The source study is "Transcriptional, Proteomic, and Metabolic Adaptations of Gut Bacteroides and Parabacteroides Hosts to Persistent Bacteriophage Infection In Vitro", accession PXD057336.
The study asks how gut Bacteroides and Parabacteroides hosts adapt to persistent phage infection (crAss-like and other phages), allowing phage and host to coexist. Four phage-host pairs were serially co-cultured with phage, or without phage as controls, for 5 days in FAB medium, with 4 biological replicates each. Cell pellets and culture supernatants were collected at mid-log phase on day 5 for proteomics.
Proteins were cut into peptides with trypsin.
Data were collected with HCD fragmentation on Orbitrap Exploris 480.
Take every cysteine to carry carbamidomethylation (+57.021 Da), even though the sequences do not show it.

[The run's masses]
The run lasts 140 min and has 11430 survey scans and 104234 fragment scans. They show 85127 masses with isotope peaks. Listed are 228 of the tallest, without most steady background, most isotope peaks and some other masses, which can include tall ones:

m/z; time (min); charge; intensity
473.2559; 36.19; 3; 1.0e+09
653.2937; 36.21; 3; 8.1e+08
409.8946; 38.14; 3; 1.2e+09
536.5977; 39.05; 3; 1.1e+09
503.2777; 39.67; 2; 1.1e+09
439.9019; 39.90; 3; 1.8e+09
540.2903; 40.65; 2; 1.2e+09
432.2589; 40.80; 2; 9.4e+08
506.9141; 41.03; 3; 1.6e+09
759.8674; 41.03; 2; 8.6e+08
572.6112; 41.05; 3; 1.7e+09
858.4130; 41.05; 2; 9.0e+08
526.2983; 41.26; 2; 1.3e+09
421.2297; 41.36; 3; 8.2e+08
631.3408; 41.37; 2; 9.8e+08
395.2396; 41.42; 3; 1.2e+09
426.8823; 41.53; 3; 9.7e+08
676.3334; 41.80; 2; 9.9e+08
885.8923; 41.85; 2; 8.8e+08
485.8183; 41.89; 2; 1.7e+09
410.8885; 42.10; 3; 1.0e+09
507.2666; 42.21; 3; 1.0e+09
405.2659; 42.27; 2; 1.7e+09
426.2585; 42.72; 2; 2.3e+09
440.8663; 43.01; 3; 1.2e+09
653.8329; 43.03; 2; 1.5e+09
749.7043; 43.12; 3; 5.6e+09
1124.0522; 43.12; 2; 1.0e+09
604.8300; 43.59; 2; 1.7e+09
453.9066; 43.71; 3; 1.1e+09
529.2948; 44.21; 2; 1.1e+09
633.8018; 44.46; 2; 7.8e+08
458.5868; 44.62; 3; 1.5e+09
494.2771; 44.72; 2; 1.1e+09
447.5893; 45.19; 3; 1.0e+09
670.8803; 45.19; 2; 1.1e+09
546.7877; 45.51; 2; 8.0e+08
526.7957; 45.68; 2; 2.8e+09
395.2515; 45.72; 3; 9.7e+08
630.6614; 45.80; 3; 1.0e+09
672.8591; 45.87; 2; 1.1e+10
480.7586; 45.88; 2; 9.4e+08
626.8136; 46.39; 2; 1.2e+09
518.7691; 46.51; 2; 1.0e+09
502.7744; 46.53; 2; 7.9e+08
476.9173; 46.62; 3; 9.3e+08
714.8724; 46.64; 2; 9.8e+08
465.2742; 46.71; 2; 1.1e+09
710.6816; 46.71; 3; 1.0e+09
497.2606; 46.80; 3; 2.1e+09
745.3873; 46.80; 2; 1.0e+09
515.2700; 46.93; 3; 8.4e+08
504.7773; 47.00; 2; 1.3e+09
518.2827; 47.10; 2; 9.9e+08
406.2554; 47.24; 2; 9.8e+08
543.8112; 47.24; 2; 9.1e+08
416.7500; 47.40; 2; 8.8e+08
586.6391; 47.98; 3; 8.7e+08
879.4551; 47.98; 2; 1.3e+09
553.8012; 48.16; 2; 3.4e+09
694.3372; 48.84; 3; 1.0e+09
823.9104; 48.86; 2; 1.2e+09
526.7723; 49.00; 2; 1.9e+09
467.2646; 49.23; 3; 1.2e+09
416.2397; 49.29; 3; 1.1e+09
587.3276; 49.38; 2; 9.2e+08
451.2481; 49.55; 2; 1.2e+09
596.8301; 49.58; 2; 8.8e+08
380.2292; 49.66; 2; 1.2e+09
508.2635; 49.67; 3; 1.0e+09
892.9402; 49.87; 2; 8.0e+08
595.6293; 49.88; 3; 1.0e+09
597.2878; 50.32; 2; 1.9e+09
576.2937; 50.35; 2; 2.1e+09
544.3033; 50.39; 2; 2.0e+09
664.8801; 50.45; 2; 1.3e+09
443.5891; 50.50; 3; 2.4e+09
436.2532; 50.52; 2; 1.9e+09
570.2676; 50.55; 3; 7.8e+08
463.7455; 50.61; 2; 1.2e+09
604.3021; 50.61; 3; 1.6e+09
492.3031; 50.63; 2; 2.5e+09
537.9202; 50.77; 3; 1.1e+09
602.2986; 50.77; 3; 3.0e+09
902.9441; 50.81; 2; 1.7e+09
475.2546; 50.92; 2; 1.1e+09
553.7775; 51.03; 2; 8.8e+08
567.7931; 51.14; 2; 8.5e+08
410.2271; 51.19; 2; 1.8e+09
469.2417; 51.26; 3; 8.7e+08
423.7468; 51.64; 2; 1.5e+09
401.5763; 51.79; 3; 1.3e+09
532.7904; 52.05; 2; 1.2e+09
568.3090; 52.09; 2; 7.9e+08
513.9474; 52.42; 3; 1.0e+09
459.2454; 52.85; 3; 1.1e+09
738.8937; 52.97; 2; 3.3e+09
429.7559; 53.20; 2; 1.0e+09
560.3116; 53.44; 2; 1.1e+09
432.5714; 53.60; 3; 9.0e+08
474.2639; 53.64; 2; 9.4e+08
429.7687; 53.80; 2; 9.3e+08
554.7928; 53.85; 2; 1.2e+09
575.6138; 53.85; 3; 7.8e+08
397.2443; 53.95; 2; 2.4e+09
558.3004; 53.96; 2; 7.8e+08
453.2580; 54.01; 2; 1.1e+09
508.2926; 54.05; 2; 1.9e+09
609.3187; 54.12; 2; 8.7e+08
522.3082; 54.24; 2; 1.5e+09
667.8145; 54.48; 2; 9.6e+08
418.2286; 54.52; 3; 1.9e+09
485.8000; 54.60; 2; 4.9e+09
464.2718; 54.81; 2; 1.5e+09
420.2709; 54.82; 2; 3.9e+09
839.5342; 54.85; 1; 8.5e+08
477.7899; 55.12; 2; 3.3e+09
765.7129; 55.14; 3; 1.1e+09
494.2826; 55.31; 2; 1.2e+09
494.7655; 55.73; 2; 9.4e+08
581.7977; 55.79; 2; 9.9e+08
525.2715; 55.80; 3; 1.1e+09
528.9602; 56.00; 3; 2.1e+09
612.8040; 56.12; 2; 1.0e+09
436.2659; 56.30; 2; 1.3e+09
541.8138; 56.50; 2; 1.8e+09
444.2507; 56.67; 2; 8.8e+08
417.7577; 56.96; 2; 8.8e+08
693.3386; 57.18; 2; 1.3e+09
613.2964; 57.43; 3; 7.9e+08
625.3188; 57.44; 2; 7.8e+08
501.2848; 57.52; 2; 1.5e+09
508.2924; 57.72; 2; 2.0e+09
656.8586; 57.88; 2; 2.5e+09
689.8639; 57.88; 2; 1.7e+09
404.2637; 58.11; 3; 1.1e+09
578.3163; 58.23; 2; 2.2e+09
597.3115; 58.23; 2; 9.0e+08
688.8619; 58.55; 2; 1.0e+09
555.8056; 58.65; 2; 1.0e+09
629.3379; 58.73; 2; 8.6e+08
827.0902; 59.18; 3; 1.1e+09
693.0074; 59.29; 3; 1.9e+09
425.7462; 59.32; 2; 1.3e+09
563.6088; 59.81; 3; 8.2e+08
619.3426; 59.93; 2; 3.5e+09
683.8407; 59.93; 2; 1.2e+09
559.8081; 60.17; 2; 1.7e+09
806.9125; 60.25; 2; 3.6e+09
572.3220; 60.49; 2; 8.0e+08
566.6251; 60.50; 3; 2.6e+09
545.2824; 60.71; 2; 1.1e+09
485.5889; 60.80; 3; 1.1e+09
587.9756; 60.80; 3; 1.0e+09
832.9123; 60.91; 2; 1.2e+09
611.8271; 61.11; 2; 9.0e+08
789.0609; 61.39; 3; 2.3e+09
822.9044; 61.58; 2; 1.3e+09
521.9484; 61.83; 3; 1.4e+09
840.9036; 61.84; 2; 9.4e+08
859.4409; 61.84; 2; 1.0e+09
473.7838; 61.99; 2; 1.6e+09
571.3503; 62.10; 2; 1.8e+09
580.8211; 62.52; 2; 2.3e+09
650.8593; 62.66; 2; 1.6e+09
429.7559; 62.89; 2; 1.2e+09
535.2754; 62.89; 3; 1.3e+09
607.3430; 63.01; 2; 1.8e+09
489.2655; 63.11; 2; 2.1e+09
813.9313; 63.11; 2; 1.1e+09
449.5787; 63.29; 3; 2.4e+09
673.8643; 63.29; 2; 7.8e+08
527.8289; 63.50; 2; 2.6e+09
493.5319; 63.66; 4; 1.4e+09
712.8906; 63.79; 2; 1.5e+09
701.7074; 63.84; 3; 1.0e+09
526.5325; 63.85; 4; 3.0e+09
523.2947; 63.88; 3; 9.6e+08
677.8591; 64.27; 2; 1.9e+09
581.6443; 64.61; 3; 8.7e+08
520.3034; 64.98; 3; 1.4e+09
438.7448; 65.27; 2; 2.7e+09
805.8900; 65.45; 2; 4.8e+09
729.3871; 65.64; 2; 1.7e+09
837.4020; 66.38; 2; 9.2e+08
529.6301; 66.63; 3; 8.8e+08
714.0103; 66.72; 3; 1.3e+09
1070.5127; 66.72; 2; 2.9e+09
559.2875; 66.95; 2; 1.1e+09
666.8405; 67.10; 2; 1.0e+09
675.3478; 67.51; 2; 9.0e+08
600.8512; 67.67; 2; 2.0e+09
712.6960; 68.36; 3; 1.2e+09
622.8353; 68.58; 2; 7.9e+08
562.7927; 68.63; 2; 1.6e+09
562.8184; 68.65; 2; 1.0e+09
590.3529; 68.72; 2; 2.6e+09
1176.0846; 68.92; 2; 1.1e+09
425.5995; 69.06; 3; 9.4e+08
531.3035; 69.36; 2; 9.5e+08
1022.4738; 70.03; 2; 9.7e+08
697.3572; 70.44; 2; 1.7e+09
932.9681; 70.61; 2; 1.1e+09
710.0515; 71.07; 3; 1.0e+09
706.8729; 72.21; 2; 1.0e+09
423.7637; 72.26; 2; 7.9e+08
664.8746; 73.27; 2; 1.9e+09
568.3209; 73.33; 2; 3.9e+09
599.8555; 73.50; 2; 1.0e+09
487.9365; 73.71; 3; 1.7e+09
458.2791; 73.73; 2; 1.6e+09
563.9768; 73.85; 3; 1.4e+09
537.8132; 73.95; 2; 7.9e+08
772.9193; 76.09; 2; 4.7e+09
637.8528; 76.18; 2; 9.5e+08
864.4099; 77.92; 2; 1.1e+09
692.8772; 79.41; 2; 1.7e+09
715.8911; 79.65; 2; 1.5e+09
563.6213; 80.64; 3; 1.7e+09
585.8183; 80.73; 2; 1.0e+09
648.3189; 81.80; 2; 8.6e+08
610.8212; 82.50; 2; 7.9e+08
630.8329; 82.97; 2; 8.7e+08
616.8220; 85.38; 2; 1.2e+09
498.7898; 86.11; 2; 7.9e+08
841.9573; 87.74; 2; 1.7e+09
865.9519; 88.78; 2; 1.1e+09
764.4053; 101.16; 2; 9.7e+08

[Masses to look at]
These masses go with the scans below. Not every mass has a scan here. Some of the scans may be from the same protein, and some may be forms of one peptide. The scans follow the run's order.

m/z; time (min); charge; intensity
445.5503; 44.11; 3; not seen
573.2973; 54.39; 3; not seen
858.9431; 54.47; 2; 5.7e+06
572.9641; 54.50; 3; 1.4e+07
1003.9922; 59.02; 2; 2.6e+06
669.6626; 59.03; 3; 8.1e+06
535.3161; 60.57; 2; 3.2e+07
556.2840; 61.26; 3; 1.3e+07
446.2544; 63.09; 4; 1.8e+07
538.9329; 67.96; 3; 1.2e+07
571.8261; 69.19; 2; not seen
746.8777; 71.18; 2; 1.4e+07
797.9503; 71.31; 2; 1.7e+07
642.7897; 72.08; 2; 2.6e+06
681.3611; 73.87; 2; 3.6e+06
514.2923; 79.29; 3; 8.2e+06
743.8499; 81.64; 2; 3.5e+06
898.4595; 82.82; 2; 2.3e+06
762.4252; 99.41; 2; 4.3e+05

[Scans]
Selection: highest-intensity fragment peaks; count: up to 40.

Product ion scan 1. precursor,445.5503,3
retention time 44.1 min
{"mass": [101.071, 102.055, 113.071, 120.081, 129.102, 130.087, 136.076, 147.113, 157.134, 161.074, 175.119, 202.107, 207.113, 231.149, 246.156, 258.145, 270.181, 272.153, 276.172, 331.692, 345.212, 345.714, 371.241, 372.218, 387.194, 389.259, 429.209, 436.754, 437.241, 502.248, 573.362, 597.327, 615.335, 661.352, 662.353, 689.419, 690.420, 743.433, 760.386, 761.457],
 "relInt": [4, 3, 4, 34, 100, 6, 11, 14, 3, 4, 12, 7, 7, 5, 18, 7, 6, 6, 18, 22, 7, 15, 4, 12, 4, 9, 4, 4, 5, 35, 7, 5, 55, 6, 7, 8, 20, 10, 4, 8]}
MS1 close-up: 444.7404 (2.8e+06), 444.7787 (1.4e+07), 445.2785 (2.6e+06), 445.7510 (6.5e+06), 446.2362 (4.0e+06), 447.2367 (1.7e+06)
Candidate sequences: no peptide assigned

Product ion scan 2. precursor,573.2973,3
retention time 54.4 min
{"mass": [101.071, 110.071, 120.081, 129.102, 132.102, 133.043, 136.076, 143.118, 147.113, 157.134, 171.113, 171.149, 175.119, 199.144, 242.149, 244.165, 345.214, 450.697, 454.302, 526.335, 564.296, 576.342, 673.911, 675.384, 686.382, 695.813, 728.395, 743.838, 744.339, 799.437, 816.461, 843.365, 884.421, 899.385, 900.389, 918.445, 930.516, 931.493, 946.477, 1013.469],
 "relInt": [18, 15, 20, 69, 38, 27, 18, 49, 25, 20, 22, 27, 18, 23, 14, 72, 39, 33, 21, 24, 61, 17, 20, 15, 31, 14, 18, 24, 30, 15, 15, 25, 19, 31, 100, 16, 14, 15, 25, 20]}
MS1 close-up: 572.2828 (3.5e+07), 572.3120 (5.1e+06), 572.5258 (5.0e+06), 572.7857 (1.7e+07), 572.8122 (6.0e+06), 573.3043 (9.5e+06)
Candidate sequences:
- KAIGGVCLNEGCIPTK as its M+1 isotope: 80%
From: Dihydrolipoyl dehydrogenase (lpd, A0A6N2QZU5, Bacteroides intestinalis), if the peptide is right
Peak annotations:
m/z 147.113: y1
m/z 345.214: y3
m/z 918.445: y8
m/z 526.335: b6
m/z 129.102: y1-H2O
m/z 133.043: immonium C(cam)

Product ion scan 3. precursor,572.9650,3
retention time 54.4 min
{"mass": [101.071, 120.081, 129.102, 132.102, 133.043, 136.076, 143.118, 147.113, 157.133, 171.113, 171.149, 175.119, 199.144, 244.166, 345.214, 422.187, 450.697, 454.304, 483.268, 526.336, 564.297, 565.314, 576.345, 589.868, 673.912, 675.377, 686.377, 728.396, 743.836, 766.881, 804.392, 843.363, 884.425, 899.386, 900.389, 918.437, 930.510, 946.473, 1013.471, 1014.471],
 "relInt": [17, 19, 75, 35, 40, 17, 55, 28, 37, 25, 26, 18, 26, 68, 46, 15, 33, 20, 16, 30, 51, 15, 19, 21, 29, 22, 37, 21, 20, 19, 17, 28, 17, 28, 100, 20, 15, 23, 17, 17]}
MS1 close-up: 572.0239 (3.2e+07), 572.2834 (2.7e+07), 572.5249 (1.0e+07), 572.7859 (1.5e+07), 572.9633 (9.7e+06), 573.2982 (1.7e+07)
Candidate sequences:
- KAIGGVCLNEGCIPTK: 90%
From: Dihydrolipoyl dehydrogenase (lpd, A0A6N2QZU5, Bacteroides intestinalis)
Peak annotations:
m/z 147.113: y1
m/z 345.214: y3
m/z 804.392: y7
m/z 918.437: y8
m/z 526.336: b6
m/z 129.102: y1-H2O
m/z 133.043: immonium C(cam)

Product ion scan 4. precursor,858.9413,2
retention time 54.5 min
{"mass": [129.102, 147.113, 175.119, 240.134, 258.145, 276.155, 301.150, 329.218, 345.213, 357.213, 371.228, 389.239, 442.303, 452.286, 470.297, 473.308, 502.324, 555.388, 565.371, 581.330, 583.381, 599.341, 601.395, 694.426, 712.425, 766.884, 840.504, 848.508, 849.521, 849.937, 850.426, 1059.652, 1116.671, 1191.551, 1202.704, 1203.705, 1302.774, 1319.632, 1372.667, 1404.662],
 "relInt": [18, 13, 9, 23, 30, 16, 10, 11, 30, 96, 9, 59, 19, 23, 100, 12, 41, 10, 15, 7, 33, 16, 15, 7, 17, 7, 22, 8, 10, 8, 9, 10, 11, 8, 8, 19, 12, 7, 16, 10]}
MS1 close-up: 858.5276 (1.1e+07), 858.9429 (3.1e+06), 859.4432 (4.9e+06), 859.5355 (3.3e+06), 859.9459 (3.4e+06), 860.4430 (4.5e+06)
Candidate sequences:
- KAIGGVCLNEGCIPTK: 90%
From: Dihydrolipoyl dehydrogenase (lpd, A0A6N2QZU5, Bacteroides intestinalis)
Peak annotations:
m/z 147.113: y1
m/z 345.213: y3
m/z 1191.551: y10
m/z 1404.662: y13
m/z 1372.667: b13
m/z 129.102: y1-H2O
m/z 849.937: prec-H2O²⁺
m/z 850.426: prec-NH3²⁺

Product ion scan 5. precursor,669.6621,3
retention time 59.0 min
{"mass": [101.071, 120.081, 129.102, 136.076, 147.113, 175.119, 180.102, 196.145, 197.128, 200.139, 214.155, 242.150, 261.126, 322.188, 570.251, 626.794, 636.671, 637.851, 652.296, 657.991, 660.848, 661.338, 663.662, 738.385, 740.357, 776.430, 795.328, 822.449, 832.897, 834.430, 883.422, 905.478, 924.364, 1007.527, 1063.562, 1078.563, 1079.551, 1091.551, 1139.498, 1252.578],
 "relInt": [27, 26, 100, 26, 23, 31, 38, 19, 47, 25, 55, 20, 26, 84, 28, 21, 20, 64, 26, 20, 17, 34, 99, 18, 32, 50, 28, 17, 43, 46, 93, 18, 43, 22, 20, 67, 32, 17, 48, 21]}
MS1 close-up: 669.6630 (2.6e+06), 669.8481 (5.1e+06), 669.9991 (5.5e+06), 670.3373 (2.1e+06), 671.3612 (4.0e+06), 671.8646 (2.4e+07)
Candidate sequences:
- QLTGQNLLSKEDENDFR: 99%
From: Tetratricopeptide repeat protein (DWX27_14400, A0AAQ0RSK4, Bacteroides intestinalis)
Peak annotations:
m/z 175.119: y1
m/z 322.188: y2
m/z 795.328: y6
m/z 924.364: y7
m/z 1139.498: y9
m/z 570.251: y9²⁺
m/z 1252.578: y10
m/z 626.794: y10²⁺
m/z 740.357: y12²⁺
m/z 832.897: y14²⁺
m/z 883.422: y15²⁺
m/z 242.150: b2
m/z 738.385: b7-NH3
m/z 101.071: a1
m/z 214.155: a2
m/z 663.662: prec-H2O³⁺
m/z 120.081: immonium F

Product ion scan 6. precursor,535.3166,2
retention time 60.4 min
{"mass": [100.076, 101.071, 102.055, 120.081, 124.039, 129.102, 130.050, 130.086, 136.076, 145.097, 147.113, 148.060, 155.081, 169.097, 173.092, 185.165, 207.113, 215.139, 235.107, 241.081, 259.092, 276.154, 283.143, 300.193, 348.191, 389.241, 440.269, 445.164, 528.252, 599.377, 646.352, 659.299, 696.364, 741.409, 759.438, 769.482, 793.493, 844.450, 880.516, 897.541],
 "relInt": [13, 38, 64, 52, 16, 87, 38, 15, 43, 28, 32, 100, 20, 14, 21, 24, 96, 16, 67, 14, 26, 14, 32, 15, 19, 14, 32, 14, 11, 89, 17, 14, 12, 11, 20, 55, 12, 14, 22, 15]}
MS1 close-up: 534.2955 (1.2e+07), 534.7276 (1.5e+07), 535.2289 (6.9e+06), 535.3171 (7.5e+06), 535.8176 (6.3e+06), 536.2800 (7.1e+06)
Candidate sequences:
- ATQGIPLIEK: 99%
From: Tetratricopeptide repeat protein (DWX27_14400, A0AAQ0RSK4, Bacteroides intestinalis)
Peak annotations:
m/z 147.113: y1
m/z 276.154: y2
m/z 389.241: y3
m/z 599.377: y5
m/z 300.193: y5²⁺
m/z 769.482: y7
m/z 897.541: y8
m/z 173.092: b2
m/z 129.102: y1-H2O
m/z 130.086: y1-NH3
m/z 880.516: y8-NH3
m/z 440.269: y8-H2O²⁺
m/z 155.081: b2-H2O
m/z 283.143: b3-H2O
m/z 145.097: a2
m/z 101.071: immonium Q
m/z 102.055: immonium E

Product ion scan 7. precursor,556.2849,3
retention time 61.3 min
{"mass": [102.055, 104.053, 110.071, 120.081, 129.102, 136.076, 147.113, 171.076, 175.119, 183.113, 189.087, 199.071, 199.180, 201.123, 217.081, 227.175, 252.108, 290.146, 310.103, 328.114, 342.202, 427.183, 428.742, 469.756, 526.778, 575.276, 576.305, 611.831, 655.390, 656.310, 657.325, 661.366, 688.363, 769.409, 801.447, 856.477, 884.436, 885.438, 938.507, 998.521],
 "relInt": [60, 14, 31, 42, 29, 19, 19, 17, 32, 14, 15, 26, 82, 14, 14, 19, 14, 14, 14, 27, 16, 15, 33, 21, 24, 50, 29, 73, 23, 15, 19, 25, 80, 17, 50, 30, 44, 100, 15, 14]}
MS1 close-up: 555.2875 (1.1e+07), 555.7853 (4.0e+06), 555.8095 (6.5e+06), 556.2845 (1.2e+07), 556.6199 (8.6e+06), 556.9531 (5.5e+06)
Candidate sequences:
- ESEVAVNHILGVEDR: 99%
From: Dihydrolipoyl dehydrogenase (lpd, A0A6N2QZU5, Bacteroides intestinalis)
Peak annotations:
m/z 175.119: y1
m/z 290.146: y2
m/z 575.276: y5
m/z 688.363: y6
m/z 801.447: y7
m/z 938.507: y8
m/z 469.756: y8²⁺
m/z 526.778: y9²⁺
m/z 611.831: y11²⁺
m/z 661.366: y12²⁺
m/z 769.409: y14²⁺
m/z 217.081: b2
m/z 199.071: b2-H2O
m/z 328.114: b3-H2O
m/z 427.183: b4-H2O
m/z 102.055: a1
m/z 189.087: a2
m/z 199.180: IL-CO internal
m/z 227.175: IL internal
m/z 252.108: NH internal
m/z 110.071: immonium H

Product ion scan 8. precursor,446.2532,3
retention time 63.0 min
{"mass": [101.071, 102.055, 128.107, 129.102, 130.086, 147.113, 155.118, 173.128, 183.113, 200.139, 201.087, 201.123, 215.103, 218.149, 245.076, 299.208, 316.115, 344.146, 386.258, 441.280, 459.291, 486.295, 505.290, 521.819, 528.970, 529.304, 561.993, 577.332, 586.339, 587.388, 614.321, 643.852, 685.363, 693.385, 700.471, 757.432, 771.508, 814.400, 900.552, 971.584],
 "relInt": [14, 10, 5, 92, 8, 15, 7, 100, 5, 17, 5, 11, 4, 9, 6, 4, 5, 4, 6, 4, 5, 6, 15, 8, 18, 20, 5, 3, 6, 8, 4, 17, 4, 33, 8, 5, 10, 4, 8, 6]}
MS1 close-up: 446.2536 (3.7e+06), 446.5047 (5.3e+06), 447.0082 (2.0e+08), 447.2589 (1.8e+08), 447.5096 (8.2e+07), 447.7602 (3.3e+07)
Candidate sequences: no peptide assigned
Part of the spectrum fits: TVAKVDEAAEALKQIAK [z=4] - y1 147.113, b2 201.123, y2 218.149, y4 459.291, y5 587.388, y6 700.471, y7 771.508, y8 900.552, y9 971.584

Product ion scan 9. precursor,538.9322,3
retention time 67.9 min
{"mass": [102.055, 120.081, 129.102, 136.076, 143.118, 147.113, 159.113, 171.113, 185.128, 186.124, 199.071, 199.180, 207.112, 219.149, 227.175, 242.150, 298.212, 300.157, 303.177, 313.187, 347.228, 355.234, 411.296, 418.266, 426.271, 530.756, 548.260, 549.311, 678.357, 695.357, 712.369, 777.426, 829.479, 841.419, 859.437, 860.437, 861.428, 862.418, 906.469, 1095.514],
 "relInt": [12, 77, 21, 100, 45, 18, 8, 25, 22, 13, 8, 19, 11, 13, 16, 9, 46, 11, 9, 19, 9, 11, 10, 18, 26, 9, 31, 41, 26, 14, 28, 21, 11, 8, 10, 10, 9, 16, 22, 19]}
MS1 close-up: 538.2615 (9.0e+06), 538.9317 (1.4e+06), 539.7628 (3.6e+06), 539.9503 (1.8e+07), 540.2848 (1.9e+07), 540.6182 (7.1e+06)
Candidate sequences:
- YGISVPDGSAFDMKK: 60%
From: Dihydrolipoyl dehydrogenase (lpd, A0A6N2QZU5, Bacteroides intestinalis), if the peptide is right
Peak annotations:
m/z 147.113: y1
m/z 1095.514: y10
m/z 548.260: y10²⁺
m/z 129.102: y1-H2O
m/z 120.081: immonium F
m/z 136.076: immonium Y
Another precursor seems to contribute: ESFYMASLK [z=2] - y3 347.228, y4 418.266, y6 712.369, y7 859.437

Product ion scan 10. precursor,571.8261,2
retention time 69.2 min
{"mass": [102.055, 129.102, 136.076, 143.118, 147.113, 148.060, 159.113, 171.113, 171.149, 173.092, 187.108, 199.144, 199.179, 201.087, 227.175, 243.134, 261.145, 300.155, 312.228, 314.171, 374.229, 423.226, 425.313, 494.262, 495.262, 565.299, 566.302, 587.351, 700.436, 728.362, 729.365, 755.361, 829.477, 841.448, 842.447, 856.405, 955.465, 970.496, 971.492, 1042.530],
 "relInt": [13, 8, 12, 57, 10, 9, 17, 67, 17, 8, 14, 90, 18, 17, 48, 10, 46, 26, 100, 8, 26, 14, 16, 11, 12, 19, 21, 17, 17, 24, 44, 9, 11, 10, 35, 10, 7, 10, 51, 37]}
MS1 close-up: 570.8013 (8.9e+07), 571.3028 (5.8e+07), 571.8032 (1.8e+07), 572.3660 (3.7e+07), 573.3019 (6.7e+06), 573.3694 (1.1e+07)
Candidate sequences:
- EALEITTLPR: 90%
From: Dihydrolipoyl dehydrogenase (lpd, A0A6N2QZU5, Bacteroides intestinalis)
Peak annotations:
m/z 587.351: y5
m/z 700.436: y6
m/z 829.477: y7
m/z 201.087: b2
m/z 314.171: b3
m/z 102.055: a1
m/z 173.092: a2
Another precursor seems to contribute: VAELYAAFEK [z=2] - y1 147.113, b2 171.113, b3 300.155, y3 423.226, y4 494.262, y5 565.299, y6 728.362, y7 841.448

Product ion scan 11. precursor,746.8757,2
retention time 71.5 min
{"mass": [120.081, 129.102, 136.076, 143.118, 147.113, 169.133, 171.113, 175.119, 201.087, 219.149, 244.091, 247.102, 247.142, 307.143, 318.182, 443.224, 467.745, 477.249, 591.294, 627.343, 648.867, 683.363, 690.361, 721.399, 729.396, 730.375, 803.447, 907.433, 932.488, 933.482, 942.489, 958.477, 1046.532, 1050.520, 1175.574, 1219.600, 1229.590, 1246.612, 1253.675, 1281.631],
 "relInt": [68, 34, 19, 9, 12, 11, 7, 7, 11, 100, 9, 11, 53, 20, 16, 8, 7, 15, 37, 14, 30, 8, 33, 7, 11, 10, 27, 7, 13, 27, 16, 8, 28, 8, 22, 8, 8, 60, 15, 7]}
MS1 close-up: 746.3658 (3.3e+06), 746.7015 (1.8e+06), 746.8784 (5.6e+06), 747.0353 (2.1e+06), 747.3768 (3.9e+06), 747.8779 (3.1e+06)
Candidate sequences:
- FVAENELVNGLCK: 99%
From: Dihydrolipoyl dehydrogenase (lpd, A0A6N2QZU5, Bacteroides intestinalis)
Peak annotations:
m/z 147.113: y1
m/z 307.143: y2
m/z 477.249: y4
m/z 591.294: y5
m/z 690.361: y6
m/z 803.447: y7
m/z 932.488: y8
m/z 1046.532: y9
m/z 1175.574: y10
m/z 1246.612: y11
m/z 247.142: b2
m/z 318.182: b3
m/z 129.102: y1-H2O
m/z 1229.590: y11-NH3
m/z 219.149: a2
m/z 143.118: VA-CO internal
m/z 171.113: VA internal
m/z 201.087: AE internal
m/z 244.091: EN internal
m/z 120.081: immonium F

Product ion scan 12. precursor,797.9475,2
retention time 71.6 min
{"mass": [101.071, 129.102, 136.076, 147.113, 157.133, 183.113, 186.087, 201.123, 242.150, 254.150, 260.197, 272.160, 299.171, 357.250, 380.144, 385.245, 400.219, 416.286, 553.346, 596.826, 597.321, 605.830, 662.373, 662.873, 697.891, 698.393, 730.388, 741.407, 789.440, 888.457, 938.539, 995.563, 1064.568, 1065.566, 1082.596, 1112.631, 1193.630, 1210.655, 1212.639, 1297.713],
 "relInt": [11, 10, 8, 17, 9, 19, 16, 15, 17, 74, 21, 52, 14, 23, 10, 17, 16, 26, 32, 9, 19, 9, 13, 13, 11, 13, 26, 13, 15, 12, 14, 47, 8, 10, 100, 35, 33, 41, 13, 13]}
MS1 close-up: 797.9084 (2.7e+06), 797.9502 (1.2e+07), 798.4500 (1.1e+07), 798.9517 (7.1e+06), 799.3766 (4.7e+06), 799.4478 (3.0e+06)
Candidate sequences:
- ISALQGSFKGVFVNK: 98%
From: Tetratricopeptide repeat protein (DWX27_14400, A0AAQ0RSK4, Bacteroides intestinalis)
Peak annotations:
m/z 147.113: y1
m/z 938.539: y8
m/z 1082.596: y10
m/z 1210.655: y11
m/z 605.830: y11²⁺
m/z 662.373: y12²⁺
m/z 697.891: y13²⁺
m/z 741.407: y14²⁺
m/z 201.123: b2
m/z 272.160: b3
m/z 385.245: b4
m/z 129.102: y1-H2O
m/z 1065.566: y10-NH3
m/z 1193.630: y11-NH3
m/z 596.826: y11-H2O²⁺
m/z 597.321: y11-NH3²⁺
m/z 183.113: b2-H2O
m/z 254.150: b3-H2O
m/z 357.250: a4
m/z 789.440: prec-NH3²⁺
m/z 186.087: QG internal
m/z 242.150: LQ internal
m/z 299.171: LQG internal
m/z 400.219: SALQ internal
m/z 101.071: immonium Q
m/z 662.873: y12²⁺+i
m/z 698.393: y13²⁺+i

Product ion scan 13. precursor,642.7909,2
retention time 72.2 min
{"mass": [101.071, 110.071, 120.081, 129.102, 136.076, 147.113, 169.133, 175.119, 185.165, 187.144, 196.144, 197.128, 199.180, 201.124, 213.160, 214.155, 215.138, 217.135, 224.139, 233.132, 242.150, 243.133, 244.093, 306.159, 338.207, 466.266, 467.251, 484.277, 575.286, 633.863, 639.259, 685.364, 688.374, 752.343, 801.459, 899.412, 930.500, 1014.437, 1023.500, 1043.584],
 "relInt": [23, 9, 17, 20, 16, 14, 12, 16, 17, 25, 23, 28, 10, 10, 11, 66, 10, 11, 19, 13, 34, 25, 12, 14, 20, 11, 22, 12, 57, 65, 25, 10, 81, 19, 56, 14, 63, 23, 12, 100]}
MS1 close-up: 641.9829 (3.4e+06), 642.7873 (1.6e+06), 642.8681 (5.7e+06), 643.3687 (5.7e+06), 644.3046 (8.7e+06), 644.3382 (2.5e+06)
Candidate sequences:
- AAQDFISMDMR: 90%
From: Tetratricopeptide repeat protein (DWX27_14400, A0AAQ0RSK4, Bacteroides intestinalis)
Peak annotations:
m/z 175.119: y1
m/z 306.159: y2
m/z 639.259: y5
m/z 752.343: y6
m/z 899.412: y7
m/z 1014.437: y8
m/z 101.071: immonium Q
m/z 120.081: immonium F
Another precursor seems to contribute: QILEIISQNAR [z=2] - b2 242.150, b4 484.277, y5 575.286, y6 688.374, y7 801.459, y8 930.500, y9 1043.584

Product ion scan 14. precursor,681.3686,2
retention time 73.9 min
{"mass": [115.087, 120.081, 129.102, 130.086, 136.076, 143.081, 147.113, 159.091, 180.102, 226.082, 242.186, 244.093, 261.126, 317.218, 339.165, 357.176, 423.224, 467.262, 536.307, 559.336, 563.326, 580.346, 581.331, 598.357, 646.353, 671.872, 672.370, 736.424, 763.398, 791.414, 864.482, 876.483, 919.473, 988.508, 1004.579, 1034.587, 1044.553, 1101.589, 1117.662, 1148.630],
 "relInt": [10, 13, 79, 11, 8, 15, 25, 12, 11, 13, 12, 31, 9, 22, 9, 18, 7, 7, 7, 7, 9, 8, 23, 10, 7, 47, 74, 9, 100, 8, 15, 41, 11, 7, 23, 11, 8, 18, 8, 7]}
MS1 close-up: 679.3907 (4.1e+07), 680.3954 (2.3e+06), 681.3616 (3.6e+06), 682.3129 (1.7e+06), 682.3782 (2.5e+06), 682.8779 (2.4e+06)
Candidate sequences:
- AAANGLQTVLFEK: 90%
From: Dihydrolipoyl dehydrogenase (lpd, A0A6N2QZU5, Bacteroides intestinalis)
Peak annotations:
m/z 147.113: y1
m/z 423.224: y3
m/z 536.307: y4
m/z 736.424: y6
m/z 864.482: y7
m/z 1034.587: y9
m/z 1148.630: y10
m/z 143.081: b2
m/z 129.102: y1-H2O
m/z 130.086: y1-NH3
m/z 115.087: a2
m/z 672.370: prec-H2O²⁺
m/z 120.081: immonium F

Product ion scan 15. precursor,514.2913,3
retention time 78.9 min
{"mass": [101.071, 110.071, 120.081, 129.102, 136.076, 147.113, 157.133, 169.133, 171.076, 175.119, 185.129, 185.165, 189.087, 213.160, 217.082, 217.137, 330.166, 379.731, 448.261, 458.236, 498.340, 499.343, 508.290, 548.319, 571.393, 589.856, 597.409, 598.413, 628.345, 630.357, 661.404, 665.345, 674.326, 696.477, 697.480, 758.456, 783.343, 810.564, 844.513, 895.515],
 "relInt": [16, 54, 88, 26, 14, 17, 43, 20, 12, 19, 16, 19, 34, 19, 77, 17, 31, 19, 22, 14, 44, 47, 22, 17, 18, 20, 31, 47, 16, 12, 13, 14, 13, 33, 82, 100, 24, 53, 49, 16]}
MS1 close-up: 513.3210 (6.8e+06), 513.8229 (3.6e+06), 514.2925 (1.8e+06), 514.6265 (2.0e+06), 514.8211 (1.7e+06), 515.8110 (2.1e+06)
Candidate sequences:
- QSFAVIHPLYLPR: 99%
From: Tetratricopeptide repeat protein (DWX27_14400, A0AAQ0RSK4, Bacteroides intestinalis)
Peak annotations:
m/z 175.119: y1
m/z 548.319: y4
m/z 661.404: y5
m/z 758.456: y6
m/z 379.731: y6²⁺
m/z 895.515: y7
m/z 448.261: y7²⁺
m/z 589.856: y10²⁺
m/z 628.345: b6-H2O
m/z 101.071: a1
m/z 508.290: prec-H2O³⁺
m/z 110.071: immonium H
m/z 120.081: immonium F
m/z 136.076: immonium Y
Another precursor seems to contribute: SEIVVPLIR [z=2] - b2 217.082, b3 330.166, y4 498.340, y5 597.409, y6 696.477

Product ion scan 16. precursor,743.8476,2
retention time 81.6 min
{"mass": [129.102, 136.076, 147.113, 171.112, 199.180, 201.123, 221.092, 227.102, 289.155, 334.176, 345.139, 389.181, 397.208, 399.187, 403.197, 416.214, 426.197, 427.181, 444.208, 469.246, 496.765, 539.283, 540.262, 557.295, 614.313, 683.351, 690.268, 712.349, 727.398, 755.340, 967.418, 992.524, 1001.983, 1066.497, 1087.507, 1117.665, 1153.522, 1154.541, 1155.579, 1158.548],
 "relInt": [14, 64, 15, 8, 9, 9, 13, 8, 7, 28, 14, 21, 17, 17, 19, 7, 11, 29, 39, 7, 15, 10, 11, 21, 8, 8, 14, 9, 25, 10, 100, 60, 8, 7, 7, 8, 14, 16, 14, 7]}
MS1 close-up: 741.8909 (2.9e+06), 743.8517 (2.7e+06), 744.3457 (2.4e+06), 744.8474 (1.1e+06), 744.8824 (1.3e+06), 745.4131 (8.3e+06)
Candidate sequences:
- YGISVPDGSAFDMK: 90%
From: Dihydrolipoyl dehydrogenase (lpd, A0A6N2QZU5, Bacteroides intestinalis)
Peak annotations:
m/z 147.113: y1
m/z 755.340: y7
m/z 967.418: y9
m/z 1066.497: y10
m/z 1153.522: y11
m/z 221.092: b2
m/z 334.176: b3
m/z 129.102: y1-H2O
m/z 403.197: b4-H2O
m/z 171.112: GI internal
m/z 201.123: IS internal
m/z 399.187: SVPD internal
m/z 136.076: immonium Y

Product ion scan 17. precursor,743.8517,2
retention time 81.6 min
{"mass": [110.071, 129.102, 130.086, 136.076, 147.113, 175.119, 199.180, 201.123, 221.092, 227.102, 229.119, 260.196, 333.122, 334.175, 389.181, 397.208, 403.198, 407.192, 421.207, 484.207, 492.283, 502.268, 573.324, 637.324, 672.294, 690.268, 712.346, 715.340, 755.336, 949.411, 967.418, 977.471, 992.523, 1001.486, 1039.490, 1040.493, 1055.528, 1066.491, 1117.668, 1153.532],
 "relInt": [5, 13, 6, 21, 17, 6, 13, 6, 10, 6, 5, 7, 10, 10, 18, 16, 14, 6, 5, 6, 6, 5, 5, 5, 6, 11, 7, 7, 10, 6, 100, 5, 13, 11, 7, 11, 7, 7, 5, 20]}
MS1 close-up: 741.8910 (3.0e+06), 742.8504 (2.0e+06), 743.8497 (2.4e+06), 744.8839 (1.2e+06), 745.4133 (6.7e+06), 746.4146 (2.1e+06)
Same precursor as scan 16 and at about the same time. Shared peaks include scan 16's b2, b3, y1, y7, y9, y10 and y11.
Candidate sequences:
- YGISVPDGSAFDMK: 90%
From: Dihydrolipoyl dehydrogenase (lpd, A0A6N2QZU5, Bacteroides intestinalis)
Peak annotations:
m/z 147.113: y1
m/z 755.336: y7
m/z 967.418: y9
m/z 484.207: y9²⁺
m/z 1066.491: y10
m/z 1153.532: y11
m/z 221.092: b2
m/z 334.175: b3
m/z 421.207: b4
m/z 129.102: y1-H2O
m/z 130.086: y1-NH3
m/z 949.411: y9-H2O
m/z 403.198: b4-H2O
m/z 502.268: b5-H2O
m/z 201.123: IS internal
m/z 136.076: immonium Y

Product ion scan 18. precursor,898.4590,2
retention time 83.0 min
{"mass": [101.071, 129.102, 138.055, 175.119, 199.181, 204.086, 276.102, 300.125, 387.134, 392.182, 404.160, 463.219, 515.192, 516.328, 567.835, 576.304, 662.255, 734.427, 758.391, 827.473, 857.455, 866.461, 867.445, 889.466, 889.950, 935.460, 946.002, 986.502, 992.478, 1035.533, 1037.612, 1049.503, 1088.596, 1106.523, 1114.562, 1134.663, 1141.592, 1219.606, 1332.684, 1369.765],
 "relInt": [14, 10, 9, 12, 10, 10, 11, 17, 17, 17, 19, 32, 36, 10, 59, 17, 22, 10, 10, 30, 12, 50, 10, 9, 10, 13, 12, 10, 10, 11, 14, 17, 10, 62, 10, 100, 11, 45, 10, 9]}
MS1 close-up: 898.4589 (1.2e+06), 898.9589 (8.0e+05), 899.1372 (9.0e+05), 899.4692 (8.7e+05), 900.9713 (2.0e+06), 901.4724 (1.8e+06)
Candidate sequences:
- YDIAIIGGGPAGYTAAER as its M+1 isotope: 90%
From: Dihydrolipoyl dehydrogenase (lpd, A0A6N2QZU5, Bacteroides intestinalis)
Peak annotations:
m/z 175.119: y1
m/z 935.460: y9
m/z 992.478: y10
m/z 1049.503: y11
m/z 1106.523: y12
m/z 1219.606: y13
m/z 1332.684: y14
m/z 392.182: b3
m/z 463.219: b4
m/z 576.304: b5

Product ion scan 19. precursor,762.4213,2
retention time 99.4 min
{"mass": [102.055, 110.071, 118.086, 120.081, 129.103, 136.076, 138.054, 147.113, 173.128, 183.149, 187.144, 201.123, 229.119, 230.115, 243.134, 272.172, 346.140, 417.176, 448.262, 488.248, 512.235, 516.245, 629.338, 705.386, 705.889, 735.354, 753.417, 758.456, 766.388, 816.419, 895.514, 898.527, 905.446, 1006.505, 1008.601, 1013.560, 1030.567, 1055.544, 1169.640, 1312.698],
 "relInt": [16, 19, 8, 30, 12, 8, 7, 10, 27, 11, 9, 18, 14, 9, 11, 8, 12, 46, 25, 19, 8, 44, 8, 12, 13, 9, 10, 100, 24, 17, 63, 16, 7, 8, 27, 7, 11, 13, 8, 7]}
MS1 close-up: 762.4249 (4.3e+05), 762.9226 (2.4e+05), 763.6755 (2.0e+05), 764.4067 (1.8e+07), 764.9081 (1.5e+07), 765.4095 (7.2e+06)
Relative to scan 15, this peptide measures about 17.02 Da lighter. Recurring here: scan 15's y6, y7 and y7²⁺.
Candidate sequences:
- [-17.0265]-QSFAVIHPLYLPR: 99%
From: Tetratricopeptide repeat protein (DWX27_14400, A0AAQ0RSK4, Bacteroides intestinalis)
Peak annotations:
m/z 272.172: y2
m/z 758.456: y6
m/z 895.514: y7
m/z 448.262: y7²⁺
m/z 1008.601: y8
m/z 346.140: b3
m/z 417.176: b4
m/z 516.245: b5
m/z 766.388: b7
m/z 488.248: a5
m/z 753.417: prec-H2O²⁺
m/z 110.071: immonium H
m/z 120.081: immonium F
m/z 136.076: immonium Y

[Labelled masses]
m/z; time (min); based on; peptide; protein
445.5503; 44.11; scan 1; no label; -
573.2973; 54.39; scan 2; KAIGGVCLNEGCIPTK as its M+1 isotope (uncertain); lpd, if the peptide is right
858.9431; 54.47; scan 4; KAIGGVCLNEGCIPTK; lpd
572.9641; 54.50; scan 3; KAIGGVCLNEGCIPTK; lpd
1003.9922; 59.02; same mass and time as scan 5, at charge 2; QLTGQNLLSKEDENDFR; Tetratricopeptide repeat protein (A0AAQ0RSK4)
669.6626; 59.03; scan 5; QLTGQNLLSKEDENDFR; Tetratricopeptide repeat protein (A0AAQ0RSK4)
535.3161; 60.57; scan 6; ATQGIPLIEK; Tetratricopeptide repeat protein (A0AAQ0RSK4)
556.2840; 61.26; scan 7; ESEVAVNHILGVEDR; lpd
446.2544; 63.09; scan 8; no label; -
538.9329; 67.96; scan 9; YGISVPDGSAFDMKK (uncertain); lpd, if the peptide is right
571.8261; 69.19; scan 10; EALEITTLPR; lpd
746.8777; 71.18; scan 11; FVAENELVNGLCK; lpd
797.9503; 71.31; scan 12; ISALQGSFKGVFVNK; Tetratricopeptide repeat protein (A0AAQ0RSK4)
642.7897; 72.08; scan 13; AAQDFISMDMR; Tetratricopeptide repeat protein (A0AAQ0RSK4)
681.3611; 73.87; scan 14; AAANGLQTVLFEK; lpd
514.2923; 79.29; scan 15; QSFAVIHPLYLPR; Tetratricopeptide repeat protein (A0AAQ0RSK4)
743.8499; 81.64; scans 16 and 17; YGISVPDGSAFDMK; lpd
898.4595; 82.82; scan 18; YDIAIIGGGPAGYTAAER as its M+1 isotope; lpd
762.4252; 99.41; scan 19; [-17.0265]-QSFAVIHPLYLPR; Tetratricopeptide repeat protein (A0AAQ0RSK4)

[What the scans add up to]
- Scans 3, 4, 7, 10, 11, 14, 16, 17 and 18: 7 peptides of Dihydrolipoyl dehydrogenase (lpd, A0A6N2QZU5, Bacteroides intestinalis). These scans cover residues 3-49, 67-80, 163-172, 318-332 and 378-390 of its 449 residues. Scans 2 and 9 may belong here too.
- Scans 5, 6, 12, 13, 15 and 19: 5 peptides of Tetratricopeptide repeat protein (DWX27_14400, A0AAQ0RSK4, Bacteroides intestinalis). These scans cover residues 306-320, 373-393 and 543-572 of its 639 residues.